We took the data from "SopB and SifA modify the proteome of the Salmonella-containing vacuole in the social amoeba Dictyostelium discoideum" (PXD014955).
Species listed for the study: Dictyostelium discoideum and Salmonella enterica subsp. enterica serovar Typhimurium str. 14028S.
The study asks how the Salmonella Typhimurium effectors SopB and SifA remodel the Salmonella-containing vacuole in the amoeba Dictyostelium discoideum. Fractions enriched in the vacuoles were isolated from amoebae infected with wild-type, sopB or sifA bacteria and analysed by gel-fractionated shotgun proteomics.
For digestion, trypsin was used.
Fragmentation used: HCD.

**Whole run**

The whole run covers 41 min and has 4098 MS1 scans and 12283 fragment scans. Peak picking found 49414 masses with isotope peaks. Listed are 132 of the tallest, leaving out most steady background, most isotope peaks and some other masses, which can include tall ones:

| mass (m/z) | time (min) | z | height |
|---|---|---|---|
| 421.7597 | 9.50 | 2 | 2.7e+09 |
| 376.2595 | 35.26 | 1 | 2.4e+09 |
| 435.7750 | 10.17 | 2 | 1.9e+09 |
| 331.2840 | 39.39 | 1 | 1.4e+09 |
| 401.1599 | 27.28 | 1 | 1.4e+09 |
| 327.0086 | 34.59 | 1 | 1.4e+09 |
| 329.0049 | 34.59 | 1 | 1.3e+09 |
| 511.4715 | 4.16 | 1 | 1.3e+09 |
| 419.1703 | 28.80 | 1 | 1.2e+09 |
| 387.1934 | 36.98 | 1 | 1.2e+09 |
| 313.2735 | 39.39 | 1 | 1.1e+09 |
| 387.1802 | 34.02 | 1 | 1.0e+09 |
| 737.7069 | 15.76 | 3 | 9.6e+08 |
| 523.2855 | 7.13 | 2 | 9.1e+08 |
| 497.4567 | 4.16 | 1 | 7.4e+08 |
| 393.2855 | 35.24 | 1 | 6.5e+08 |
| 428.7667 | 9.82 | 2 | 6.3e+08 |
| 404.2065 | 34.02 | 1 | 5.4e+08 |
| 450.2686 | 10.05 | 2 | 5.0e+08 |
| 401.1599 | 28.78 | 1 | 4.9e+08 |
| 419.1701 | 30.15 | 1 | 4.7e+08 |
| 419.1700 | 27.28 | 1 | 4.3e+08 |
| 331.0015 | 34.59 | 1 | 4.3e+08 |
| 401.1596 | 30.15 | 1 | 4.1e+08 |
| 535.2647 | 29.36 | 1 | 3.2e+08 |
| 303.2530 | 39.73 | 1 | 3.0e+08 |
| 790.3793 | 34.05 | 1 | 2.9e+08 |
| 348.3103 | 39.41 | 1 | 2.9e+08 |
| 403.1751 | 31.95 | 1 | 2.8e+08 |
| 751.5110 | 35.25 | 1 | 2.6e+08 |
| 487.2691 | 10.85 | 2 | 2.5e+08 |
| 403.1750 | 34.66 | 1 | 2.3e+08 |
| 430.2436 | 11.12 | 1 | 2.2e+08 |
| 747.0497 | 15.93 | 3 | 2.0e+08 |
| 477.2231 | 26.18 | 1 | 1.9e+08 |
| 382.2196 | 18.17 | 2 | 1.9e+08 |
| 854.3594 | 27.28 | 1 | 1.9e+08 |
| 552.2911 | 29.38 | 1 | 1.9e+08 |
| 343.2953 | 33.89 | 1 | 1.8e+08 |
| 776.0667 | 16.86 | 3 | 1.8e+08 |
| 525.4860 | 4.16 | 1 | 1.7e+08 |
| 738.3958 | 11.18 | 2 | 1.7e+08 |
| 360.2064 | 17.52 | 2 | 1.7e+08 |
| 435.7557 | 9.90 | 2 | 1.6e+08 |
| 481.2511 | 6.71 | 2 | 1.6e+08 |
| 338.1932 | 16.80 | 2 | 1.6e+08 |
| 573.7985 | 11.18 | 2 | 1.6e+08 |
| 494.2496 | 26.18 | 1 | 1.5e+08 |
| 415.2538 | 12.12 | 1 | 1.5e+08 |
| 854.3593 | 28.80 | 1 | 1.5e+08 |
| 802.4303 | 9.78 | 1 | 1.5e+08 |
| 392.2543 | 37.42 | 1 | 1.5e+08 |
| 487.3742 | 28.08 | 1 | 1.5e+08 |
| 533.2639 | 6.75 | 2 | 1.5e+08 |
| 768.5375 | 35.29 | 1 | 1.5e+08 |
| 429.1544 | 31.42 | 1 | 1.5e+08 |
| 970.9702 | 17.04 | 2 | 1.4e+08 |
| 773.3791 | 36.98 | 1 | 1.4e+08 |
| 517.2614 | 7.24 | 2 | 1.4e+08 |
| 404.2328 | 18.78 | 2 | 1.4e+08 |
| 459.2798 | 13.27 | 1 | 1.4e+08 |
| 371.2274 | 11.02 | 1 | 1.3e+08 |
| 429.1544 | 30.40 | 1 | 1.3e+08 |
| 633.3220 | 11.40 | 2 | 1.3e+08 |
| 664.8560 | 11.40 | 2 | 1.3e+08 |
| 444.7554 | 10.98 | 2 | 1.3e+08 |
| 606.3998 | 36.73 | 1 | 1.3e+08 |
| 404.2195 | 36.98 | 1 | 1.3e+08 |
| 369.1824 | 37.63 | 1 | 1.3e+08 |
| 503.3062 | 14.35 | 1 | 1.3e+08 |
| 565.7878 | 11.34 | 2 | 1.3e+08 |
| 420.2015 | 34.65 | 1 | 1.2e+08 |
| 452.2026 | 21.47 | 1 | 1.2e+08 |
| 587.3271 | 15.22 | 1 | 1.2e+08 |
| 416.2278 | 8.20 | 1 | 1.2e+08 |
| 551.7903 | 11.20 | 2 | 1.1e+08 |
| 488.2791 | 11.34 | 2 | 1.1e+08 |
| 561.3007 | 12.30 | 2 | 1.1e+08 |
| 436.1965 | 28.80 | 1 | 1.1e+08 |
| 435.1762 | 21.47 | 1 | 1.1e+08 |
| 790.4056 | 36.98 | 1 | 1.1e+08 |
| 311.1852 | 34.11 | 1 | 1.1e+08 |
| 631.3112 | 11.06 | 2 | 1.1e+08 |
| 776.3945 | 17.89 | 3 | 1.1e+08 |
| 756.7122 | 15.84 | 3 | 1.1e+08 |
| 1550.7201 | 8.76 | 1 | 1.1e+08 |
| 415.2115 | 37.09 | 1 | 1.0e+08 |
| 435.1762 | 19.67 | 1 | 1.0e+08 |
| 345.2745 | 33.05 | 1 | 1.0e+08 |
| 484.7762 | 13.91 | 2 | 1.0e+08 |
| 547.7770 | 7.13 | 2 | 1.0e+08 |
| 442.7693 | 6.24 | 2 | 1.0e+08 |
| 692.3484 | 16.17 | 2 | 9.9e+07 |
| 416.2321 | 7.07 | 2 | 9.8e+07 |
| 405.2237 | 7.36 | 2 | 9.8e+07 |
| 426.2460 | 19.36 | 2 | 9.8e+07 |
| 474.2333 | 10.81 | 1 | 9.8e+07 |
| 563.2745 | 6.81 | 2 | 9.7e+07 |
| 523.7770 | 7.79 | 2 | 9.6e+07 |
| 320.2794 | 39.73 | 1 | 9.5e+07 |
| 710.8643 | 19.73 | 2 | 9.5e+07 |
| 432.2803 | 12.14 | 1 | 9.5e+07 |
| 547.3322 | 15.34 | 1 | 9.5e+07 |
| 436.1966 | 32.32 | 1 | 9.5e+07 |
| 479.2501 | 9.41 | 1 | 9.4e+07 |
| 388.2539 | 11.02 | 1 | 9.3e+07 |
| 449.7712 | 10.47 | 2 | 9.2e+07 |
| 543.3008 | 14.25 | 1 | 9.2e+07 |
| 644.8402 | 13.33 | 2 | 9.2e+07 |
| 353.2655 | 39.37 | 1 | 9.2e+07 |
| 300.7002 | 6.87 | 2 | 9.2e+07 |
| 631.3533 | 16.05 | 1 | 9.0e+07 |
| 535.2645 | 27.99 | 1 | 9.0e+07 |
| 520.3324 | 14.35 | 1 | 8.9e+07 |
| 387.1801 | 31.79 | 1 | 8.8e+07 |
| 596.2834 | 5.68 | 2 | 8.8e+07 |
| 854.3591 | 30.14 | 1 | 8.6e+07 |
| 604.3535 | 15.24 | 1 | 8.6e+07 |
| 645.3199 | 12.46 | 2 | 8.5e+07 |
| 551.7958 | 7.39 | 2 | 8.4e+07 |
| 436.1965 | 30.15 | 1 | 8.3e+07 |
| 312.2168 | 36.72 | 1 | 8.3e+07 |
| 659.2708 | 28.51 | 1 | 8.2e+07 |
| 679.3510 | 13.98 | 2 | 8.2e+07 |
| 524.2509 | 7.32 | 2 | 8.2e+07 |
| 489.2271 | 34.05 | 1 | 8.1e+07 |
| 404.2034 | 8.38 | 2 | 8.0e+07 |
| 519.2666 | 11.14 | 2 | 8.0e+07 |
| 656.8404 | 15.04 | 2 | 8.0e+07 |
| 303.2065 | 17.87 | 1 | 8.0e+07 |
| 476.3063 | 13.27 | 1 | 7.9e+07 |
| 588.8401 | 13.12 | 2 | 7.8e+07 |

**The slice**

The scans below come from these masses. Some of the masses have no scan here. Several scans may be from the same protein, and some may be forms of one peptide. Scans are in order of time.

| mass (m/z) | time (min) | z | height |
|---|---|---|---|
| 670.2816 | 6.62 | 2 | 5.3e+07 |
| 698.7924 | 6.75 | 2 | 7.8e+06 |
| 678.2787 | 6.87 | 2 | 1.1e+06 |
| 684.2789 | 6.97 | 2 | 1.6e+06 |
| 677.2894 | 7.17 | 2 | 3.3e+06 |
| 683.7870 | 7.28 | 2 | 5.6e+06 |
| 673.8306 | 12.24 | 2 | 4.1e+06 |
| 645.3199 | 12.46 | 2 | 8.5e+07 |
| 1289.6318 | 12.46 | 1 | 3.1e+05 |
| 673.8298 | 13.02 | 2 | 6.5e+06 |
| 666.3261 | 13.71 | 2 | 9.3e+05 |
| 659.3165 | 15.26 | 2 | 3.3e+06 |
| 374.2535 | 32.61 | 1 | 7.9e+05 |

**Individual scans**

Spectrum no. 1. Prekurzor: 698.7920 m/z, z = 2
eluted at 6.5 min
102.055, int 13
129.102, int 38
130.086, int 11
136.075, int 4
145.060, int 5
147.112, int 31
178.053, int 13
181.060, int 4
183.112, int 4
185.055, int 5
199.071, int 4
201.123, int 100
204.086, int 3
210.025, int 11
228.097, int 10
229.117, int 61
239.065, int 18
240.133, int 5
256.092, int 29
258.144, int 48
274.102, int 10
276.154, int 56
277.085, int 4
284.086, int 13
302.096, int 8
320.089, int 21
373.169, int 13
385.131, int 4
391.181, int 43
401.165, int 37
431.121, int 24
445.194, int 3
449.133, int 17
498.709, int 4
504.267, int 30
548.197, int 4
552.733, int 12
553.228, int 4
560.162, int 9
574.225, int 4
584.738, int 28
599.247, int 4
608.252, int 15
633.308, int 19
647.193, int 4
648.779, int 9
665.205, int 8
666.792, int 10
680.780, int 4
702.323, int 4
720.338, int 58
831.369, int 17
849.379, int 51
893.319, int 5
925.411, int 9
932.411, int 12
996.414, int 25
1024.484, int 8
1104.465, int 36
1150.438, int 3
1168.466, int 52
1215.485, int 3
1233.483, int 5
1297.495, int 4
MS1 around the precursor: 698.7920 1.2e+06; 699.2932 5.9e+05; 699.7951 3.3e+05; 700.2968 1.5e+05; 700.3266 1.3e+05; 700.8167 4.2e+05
Candidates, best first:
  VED[+57.0215]M[+15.9949]ESELDEK, 90%
From: Myosin-2 heavy chain (mhcA, P08799)
Fragment matches: 147.112 is y1; 276.154 is y2; 391.181 is y3; 504.267 is y4; 633.308 is y5; 720.338 is y6; 849.379 is y7; 996.414 is y8; 498.709 is y8^2; 1168.466 is y9; 584.738 is y9^2; 1297.495 is y10; 229.117 is b2; 401.165 is b3; 548.197 is b4; 893.319 is b7; 129.102 is y1-H2O; 130.086 is y1-NH3; 258.144 is y2-H2O; 702.323 is y6-H2O; 831.369 is y7-H2O; 932.411 is y8-CH4SO; 1104.465 is y9-CH4SO; 552.733 is y9-CH4SO^2; 201.123 is a2; 373.169 is a3; 666.792 is p-CH4SO^2; 274.102 is int ED[+57.0215]-CO; 277.085 is int M[+15.9949]E; 284.086 is int ED[+57.0215]-H2O; 302.096 is int ED[+57.0215]; 320.089 is int D[+57.0215]M[+15.9949]; 431.121 is int ED[+57.0215]M[+15.9949]-H2O; 445.194 is int SELD; 449.133 is int ED[+57.0215]M[+15.9949]; 102.055 is imm. E

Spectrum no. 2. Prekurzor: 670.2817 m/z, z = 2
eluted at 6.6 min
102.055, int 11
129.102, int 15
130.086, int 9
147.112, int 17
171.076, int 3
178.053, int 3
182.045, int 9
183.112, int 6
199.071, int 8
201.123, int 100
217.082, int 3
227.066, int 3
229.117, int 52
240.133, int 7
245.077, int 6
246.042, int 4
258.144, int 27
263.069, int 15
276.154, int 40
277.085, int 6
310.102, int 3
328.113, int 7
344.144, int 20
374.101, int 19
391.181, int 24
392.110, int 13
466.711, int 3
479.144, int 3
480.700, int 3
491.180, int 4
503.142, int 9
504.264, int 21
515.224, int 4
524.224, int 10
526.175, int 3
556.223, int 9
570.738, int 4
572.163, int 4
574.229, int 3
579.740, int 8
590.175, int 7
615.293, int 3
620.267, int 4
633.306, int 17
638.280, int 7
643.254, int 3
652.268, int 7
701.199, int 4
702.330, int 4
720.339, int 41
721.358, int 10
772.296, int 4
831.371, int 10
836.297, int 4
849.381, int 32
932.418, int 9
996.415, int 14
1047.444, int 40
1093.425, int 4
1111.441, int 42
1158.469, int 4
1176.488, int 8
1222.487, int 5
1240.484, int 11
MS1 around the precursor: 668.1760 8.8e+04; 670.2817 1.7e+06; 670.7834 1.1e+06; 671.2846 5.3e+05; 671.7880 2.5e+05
Relative to scan 1, this peptide measures about 57.02 Da lighter. Shared peaks include scan 1's y1, y2, y3, y4, y5, y6, y7 and y8. Shifted by that mass, divided by the ion's charge: scan 1's b3 to 344.144, b4 to 491.180, b7 to 836.297, y9 to 1111.441, y9^2 to 556.223.
Candidates, best first:
  VEDM[+15.9949]ESELDEK, 99%
From: Myosin-2 heavy chain (mhcA, P08799)
Fragment matches: 147.112 is y1; 276.154 is y2; 391.181 is y3; 504.264 is y4; 633.306 is y5; 720.339 is y6; 849.381 is y7; 996.415 is y8; 1111.441 is y9; 556.223 is y9^2; 1240.484 is y10; 229.117 is b2; 344.144 is b3; 491.180 is b4; 836.297 is b7; 129.102 is y1-H2O; 130.086 is y1-NH3; 258.144 is y2-H2O; 615.293 is y5-H2O; 702.330 is y6-H2O; 831.371 is y7-H2O; 932.418 is y8-CH4SO; 1047.444 is y9-CH4SO; 1093.425 is y9-H2O; 524.224 is y9-CH4SO^2; 1176.488 is y10-CH4SO; 643.254 is b6-CH4SO; 772.296 is b7-CH4SO; 201.123 is a2; 638.280 is p-CH4SO^2; 199.071 is int ES-H2O; 217.082 is int ES; 227.066 is int ED-H2O; 245.077 is int ED; 263.069 is int DM[+15.9949]; 277.085 is int M[+15.9949]E; 374.101 is int EDM[+15.9949]-H2O; 392.110 is int EDM[+15.9949]; 479.144 is int DM[+15.9949]ES; 102.055 is imm. E

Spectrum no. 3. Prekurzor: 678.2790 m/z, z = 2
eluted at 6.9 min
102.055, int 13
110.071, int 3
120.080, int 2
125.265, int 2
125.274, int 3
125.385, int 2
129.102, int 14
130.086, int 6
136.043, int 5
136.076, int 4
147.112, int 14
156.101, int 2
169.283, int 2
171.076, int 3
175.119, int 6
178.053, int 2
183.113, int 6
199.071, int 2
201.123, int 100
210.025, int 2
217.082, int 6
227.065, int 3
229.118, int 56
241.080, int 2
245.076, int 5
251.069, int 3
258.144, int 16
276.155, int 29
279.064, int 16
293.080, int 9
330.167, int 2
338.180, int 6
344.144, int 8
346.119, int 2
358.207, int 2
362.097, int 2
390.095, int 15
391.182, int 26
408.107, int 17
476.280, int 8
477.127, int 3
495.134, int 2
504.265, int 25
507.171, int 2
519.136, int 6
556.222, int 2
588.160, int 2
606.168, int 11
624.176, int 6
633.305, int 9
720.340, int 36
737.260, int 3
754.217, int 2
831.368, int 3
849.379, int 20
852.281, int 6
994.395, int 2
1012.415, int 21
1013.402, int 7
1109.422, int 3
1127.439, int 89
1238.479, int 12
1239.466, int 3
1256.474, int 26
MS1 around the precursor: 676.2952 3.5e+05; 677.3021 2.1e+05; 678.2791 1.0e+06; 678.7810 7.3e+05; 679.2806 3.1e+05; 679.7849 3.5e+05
Relative to scan 2, this peptide measures about 15.99 Da heavier. Recurring here: that scan's b3, y1, y2, y3, y4, y5, y6 and y7. Moved by the same mass: that scan's b4 to 507.171, b7 to 852.281, y8 to 1012.415, y9 to 1127.439, y10 to 1256.474.
Candidates, best first:
  VEDM[+31.9898]ESELDEK, 90%
From: Myosin-2 heavy chain (mhcA, P08799)
Fragment matches: 147.112 is y1; 276.155 is y2; 391.182 is y3; 504.265 is y4; 633.305 is y5; 720.340 is y6; 849.379 is y7; 1012.415 is y8; 1127.439 is y9; 1256.474 is y10; 229.118 is b2; 344.144 is b3; 507.171 is b4; 852.281 is b7; 129.102 is y1-H2O; 130.086 is y1-NH3; 258.144 is y2-H2O; 831.368 is y7-H2O; 994.395 is y8-H2O; 1109.422 is y9-H2O; 1238.479 is y10-H2O; 1239.466 is y10-NH3; 201.123 is a2; 199.071 is int ES-H2O; 217.082 is int ES; 227.065 is int ED-H2O; 245.076 is int ED; 251.069 is int DM[+31.9898]-CO; 279.064 is int DM[+31.9898]; 293.080 is int M[+31.9898]E; 330.167 is int SEL; 390.095 is int EDM[+31.9898]-H2O; 408.107 is int EDM[+31.9898]; 495.134 is int DM[+31.9898]ES; 102.055 is imm. E

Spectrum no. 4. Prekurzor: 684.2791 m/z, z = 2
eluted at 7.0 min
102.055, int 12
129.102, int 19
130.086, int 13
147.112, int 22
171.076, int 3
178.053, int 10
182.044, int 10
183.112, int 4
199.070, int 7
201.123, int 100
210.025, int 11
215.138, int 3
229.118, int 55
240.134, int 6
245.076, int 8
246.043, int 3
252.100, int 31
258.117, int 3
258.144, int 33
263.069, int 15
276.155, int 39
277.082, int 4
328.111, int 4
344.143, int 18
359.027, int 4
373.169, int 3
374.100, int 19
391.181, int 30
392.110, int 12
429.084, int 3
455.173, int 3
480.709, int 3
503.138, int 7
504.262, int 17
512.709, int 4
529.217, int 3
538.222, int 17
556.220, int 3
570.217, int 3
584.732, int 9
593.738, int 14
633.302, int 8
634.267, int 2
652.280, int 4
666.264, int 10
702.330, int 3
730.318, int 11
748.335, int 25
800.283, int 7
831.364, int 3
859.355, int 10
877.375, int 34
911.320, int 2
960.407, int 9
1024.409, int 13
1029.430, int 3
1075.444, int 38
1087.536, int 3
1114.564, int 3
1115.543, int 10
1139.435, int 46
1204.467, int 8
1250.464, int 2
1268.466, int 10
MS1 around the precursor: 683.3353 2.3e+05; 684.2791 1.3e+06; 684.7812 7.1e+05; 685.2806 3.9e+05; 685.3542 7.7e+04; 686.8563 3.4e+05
Against scan 2, this peptide measures about 27.99 Da heavier. Shared peaks include that scan's b2, b3, y1, y2, y3, y4 and y5. Moved by the same mass, divided by the ion's charge: that scan's y6 to 748.335, y7 to 877.375, y8 to 1024.409, y9 to 1139.435, y9^2 to 570.217.
Candidates, best first:
  VEDM[+15.9949]ES[+27.9949]ELDEK, 90%
From: Myosin-2 heavy chain (mhcA, P08799)
Fragment matches: 147.112 is y1; 276.155 is y2; 391.181 is y3; 504.262 is y4; 633.302 is y5; 748.335 is y6; 877.375 is y7; 1024.409 is y8; 512.709 is y8^2; 1139.435 is y9; 570.217 is y9^2; 1268.466 is y10; 229.118 is b2; 344.143 is b3; 129.102 is y1-H2O; 130.086 is y1-NH3; 258.144 is y2-H2O; 373.169 is y3-H2O; 730.318 is y6-H2O; 859.355 is y7-H2O; 960.407 is y8-CH4SO; 480.709 is y8-CH4SO^2; 1075.444 is y9-CH4SO; 538.222 is y9-CH4SO^2; 1250.464 is y10-H2O; 556.220 is b5-CH4SO; 201.123 is a2; 652.280 is p-CH4SO^2; 245.076 is int ED; 263.069 is int DM[+15.9949]; 277.082 is int M[+15.9949]E; 374.100 is int EDM[+15.9949]-H2O; 392.110 is int EDM[+15.9949]; 102.055 is imm. E

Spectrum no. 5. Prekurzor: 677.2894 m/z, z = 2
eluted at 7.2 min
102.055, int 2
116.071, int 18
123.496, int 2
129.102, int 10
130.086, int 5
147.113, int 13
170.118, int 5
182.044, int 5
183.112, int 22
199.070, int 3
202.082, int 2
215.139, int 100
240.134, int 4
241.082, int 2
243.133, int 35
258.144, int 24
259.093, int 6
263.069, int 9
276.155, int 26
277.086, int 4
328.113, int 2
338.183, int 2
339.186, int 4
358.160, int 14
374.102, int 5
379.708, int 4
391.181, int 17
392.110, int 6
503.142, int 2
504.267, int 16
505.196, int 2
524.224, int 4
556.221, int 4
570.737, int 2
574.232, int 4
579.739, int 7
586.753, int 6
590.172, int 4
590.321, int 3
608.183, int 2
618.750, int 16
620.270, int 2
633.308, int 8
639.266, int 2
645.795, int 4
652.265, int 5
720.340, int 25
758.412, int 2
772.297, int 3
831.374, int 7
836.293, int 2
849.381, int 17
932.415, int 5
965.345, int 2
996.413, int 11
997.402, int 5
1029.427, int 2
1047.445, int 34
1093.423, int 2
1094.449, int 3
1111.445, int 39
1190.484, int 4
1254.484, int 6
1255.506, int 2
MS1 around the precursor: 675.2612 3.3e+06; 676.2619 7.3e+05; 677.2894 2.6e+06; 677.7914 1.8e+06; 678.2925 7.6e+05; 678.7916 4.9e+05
Compared with scan 2, the neutral mass is about 14.02 Da heavier. Shared peaks include scan 2's y3, y4, y5, y6, y7, y8, y9 and y9^2. Moved by the same mass: scan 2's b2 to 243.133, b3 to 358.160, b4 to 505.196.
Candidates, best first:
  VE[+14.0157]DM[+15.9949]ESELDEK, 90%
From: Myosin-2 heavy chain (mhcA, P08799)
Fragment matches: 147.113 is y1; 276.155 is y2; 391.181 is y3; 504.267 is y4; 633.308 is y5; 720.340 is y6; 849.381 is y7; 996.413 is y8; 1111.445 is y9; 556.221 is y9^2; 243.133 is b2; 358.160 is b3; 505.196 is b4; 129.102 is y1-H2O; 130.086 is y1-NH3; 258.144 is y2-H2O; 831.374 is y7-H2O; 932.415 is y8-CH4SO; 1047.445 is y9-CH4SO; 1093.423 is y9-H2O; 524.224 is y9-CH4SO^2; 618.750 is y10-H2O^2; 215.139 is a2; 241.082 is int E[+14.0157]D-H2O; 259.093 is int E[+14.0157]D; 263.069 is int DM[+15.9949]; 277.086 is int M[+15.9949]E; 374.102 is int DM[+15.9949]E-H2O; 392.110 is int DM[+15.9949]E; 102.055 is imm. E

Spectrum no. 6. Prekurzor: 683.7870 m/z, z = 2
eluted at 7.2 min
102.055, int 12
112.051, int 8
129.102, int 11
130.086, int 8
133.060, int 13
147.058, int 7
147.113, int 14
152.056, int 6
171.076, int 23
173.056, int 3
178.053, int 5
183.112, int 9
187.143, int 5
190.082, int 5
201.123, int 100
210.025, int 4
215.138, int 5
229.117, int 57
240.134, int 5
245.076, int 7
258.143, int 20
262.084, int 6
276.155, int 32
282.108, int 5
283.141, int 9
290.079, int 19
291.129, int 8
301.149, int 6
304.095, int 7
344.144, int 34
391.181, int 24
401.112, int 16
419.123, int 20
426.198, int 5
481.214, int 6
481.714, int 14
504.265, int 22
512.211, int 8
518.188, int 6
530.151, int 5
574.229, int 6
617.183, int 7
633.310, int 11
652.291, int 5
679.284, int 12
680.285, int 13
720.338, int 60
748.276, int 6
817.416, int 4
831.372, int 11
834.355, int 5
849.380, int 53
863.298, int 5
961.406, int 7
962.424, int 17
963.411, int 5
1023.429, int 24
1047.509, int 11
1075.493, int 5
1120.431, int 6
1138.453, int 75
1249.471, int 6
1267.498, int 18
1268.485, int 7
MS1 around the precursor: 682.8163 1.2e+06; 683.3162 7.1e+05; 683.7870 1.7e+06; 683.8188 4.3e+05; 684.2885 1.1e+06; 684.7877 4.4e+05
Candidates, best first: unassigned

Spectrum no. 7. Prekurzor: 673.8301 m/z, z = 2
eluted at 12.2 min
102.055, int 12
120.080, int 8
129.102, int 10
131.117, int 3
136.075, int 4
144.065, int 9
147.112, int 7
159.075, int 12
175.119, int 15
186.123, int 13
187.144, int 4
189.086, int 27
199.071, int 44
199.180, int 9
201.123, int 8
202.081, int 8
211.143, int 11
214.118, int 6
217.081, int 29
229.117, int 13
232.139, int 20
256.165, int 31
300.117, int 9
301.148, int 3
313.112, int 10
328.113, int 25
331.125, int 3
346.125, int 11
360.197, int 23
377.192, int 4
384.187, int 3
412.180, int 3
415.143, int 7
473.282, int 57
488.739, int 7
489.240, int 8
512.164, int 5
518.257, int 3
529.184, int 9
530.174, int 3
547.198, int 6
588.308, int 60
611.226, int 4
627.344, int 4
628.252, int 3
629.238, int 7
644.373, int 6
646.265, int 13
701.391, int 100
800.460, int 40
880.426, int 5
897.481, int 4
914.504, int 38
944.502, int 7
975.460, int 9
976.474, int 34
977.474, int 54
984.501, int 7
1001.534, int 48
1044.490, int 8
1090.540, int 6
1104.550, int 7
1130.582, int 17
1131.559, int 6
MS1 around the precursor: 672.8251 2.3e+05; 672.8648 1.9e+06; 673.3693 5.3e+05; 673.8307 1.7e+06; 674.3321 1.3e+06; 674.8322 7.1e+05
Candidates, best first: unknown

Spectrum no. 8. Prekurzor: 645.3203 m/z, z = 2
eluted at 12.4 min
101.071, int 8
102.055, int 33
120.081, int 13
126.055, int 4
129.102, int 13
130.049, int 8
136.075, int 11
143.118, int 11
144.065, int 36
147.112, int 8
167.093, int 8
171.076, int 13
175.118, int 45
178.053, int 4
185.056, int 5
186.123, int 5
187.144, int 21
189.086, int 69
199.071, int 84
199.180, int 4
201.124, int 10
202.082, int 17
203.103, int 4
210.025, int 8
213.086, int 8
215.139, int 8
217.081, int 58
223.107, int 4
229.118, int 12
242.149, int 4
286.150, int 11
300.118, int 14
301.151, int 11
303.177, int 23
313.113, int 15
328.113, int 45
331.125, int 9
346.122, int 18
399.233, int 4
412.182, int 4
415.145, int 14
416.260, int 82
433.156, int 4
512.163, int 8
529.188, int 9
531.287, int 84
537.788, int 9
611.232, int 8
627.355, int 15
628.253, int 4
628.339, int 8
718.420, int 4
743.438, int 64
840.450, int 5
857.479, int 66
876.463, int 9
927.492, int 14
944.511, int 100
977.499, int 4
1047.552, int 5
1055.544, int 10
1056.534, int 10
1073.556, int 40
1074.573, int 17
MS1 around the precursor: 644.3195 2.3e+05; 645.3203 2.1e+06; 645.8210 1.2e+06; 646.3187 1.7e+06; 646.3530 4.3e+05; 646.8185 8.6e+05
Candidates, best first:
  DTESNVLDLQR, 99%
From: Myosin-2 heavy chain (mhcA, P08799)
Fragment matches: 175.118 is y1; 303.177 is y2; 416.260 is y3; 531.287 is y4; 743.438 is y6; 857.479 is y7; 944.511 is y8; 1073.556 is y9; 217.081 is b2; 346.122 is b3; 433.156 is b4; 286.150 is y2-NH3; 399.233 is y3-NH3; 840.450 is y7-NH3; 927.492 is y8-NH3; 1055.544 is y9-H2O; 1056.534 is y9-NH3; 199.071 is b2-H2O; 328.113 is b3-H2O; 415.145 is b4-H2O; 529.188 is b5-H2O; 628.253 is b6-H2O; 189.086 is a2; 201.124 is int LD-CO; 202.082 is int SN; 229.118 is int LD; 242.149 is int LQ; 301.151 is int SNV; 313.113 is int ESN-H2O; 331.125 is int ESN; 101.071 is imm. Q; 102.055 is imm. E

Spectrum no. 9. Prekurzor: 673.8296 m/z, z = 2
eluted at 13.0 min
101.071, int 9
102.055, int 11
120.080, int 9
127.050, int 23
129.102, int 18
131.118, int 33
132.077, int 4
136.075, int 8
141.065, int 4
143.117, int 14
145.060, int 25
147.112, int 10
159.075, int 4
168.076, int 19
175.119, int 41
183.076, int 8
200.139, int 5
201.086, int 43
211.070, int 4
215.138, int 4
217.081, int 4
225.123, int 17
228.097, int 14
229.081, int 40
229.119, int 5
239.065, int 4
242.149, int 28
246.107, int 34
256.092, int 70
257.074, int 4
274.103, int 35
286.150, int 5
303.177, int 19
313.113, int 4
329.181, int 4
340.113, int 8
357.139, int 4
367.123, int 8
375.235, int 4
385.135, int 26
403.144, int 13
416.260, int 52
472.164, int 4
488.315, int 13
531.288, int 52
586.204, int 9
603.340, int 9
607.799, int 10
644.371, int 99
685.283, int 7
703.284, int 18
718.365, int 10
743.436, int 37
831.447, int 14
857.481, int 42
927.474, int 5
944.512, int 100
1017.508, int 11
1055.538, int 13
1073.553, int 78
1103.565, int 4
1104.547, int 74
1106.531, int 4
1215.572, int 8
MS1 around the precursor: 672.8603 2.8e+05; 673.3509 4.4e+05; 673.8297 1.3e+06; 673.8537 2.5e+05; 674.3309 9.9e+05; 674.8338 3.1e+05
Compared with scan 8, this peptide measures about 57.02 Da heavier. Recurring here: that scan's y1, y2, y3, y4, y6, y7, y8 and y9. Moved by the same mass: that scan's b2 to 274.103, b3 to 403.144.
Candidates, best first:
  [+57.0215]-DTESNVLDLQR, 55%
  D[+57.0215]TESNVLDLQR, 20%
Too few site-determining ions to place the modification firmly.
From: Myosin-2 heavy chain (mhcA, P08799), if the peptide is right
Fragment matches, assuming the first: 175.119 is y1; 303.177 is y2; 416.260 is y3; 531.288 is y4; 644.371 is y5; 743.436 is y6; 857.481 is y7; 944.512 is y8; 1073.553 is y9; 274.103 is b2; 403.144 is b3; 703.284 is b6; 286.150 is y2-NH3; 1055.538 is y9-H2O; 256.092 is b2-H2O; 385.135 is b3-H2O; 472.164 is b4-H2O; 586.204 is b5-H2O; 685.283 is b6-H2O; 145.060 is a1; 246.107 is a2; 217.081 is int ES; 229.119 is int LD; 242.149 is int LQ; 101.071 is imm. Q; 102.055 is imm. E

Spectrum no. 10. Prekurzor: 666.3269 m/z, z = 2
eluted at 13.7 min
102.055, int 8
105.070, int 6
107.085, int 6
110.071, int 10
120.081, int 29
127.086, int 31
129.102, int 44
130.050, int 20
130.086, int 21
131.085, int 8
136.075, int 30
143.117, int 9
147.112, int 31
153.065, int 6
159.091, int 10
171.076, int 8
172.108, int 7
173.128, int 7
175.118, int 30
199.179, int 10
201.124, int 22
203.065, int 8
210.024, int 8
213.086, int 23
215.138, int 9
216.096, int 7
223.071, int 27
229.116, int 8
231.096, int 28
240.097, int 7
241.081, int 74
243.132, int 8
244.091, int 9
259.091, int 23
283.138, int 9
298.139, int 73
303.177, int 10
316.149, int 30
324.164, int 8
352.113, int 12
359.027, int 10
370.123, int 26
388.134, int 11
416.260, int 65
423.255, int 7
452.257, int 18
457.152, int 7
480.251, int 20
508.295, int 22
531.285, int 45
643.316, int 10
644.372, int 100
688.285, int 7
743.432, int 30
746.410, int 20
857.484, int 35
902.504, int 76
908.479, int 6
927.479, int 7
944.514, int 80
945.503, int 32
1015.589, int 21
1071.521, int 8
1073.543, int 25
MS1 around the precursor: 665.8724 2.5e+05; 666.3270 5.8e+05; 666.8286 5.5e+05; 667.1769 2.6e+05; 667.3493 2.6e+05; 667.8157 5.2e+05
Against scan 8, this peptide measures about 42.01 Da heavier. Recurring here: scan 8's y1, y2, y3, y4, y6, y7, y8 and y9. Shifted by that mass: scan 8's b2 to 259.091, b3 to 388.134.
Candidates, best first:
  [+42.0106]-DTESNVLDLQR, 85%
From: Myosin-2 heavy chain (mhcA, P08799)
Fragment matches: 175.118 is y1; 303.177 is y2; 416.260 is y3; 531.285 is y4; 644.372 is y5; 743.432 is y6; 857.484 is y7; 944.514 is y8; 1073.543 is y9; 259.091 is b2; 388.134 is b3; 688.285 is b6; 927.479 is y8-NH3; 241.081 is b2-H2O; 370.123 is b3-H2O; 457.152 is b4-H2O; 130.050 is a1; 231.096 is a2; 201.124 is int LD-CO; 229.116 is int LD; 102.055 is imm. E

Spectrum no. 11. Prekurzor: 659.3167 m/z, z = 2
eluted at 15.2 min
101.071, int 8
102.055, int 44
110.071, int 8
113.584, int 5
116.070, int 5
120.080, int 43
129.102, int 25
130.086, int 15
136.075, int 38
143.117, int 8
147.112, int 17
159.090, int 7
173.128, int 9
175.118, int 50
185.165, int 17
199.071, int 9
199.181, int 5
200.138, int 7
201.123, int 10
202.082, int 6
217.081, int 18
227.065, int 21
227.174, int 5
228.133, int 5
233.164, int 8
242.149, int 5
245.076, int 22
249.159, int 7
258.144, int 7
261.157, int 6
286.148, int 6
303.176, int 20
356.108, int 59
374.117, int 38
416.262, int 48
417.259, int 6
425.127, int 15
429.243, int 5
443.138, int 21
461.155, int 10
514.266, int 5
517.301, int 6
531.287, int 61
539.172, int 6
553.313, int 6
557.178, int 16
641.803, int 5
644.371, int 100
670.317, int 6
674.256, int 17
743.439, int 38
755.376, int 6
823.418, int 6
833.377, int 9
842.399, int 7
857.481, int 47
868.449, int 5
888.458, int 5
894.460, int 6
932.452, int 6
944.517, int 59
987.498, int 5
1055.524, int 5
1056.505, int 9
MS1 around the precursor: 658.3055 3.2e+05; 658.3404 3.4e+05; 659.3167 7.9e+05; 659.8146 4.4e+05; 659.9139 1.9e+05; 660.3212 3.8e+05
Compared with scan 8, the neutral mass is about 27.99 Da heavier. Shared peaks include scan 8's y1, y2, y3, y4, y6, y7 and y8. Shifted by that mass: that scan's b2 to 245.076, b3 to 374.117, b4 to 461.155.
Candidates, best first:
  [+27.9949]-DTESNVLDLQR, 85%
From: Myosin-2 heavy chain (mhcA, P08799)
Fragment matches: 175.118 is y1; 303.176 is y2; 416.262 is y3; 531.287 is y4; 644.371 is y5; 743.439 is y6; 857.481 is y7; 429.243 is y7^2; 944.517 is y8; 245.076 is b2; 374.117 is b3; 461.155 is b4; 674.256 is b6; 286.148 is y2-NH3; 514.266 is y4-NH3; 227.065 is b2-H2O; 356.108 is b3-H2O; 443.138 is b4-H2O; 557.178 is b5-H2O; 217.081 is a2; 202.082 is int SN; 242.149 is int LQ; 101.071 is imm. Q; 102.055 is imm. E

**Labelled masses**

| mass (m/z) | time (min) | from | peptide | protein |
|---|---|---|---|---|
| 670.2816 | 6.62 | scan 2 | VEDM[+15.9949]ESELDEK | mhcA |
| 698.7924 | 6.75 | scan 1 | VED[+57.0215]M[+15.9949]ESELDEK | mhcA |
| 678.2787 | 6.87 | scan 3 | VEDM[+31.9898]ESELDEK | mhcA |
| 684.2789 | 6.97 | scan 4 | VEDM[+15.9949]ES[+27.9949]ELDEK | mhcA |
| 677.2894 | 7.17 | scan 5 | VE[+14.0157]DM[+15.9949]ESELDEK | mhcA |
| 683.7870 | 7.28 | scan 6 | unassigned | - |
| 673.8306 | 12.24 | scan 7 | unassigned | - |
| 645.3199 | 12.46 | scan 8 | DTESNVLDLQR | mhcA |
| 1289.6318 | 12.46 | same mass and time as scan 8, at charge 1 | DTESNVLDLQR | mhcA |
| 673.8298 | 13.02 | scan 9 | [+57.0215]-DTESNVLDLQR (uncertain) | mhcA, if the peptide is right |
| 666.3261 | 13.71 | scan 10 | [+42.0106]-DTESNVLDLQR | mhcA |
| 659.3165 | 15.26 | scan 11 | [+27.9949]-DTESNVLDLQR | mhcA |
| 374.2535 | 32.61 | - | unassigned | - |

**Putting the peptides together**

- Scans 1, 2, 3, 4, 5, 8, 10 and 11: 2 peptides of Myosin-2 heavy chain (mhcA, P08799). These scans cover residues 860-870 and 900-910 of its 2116 residues. Scan 9 may belong here too.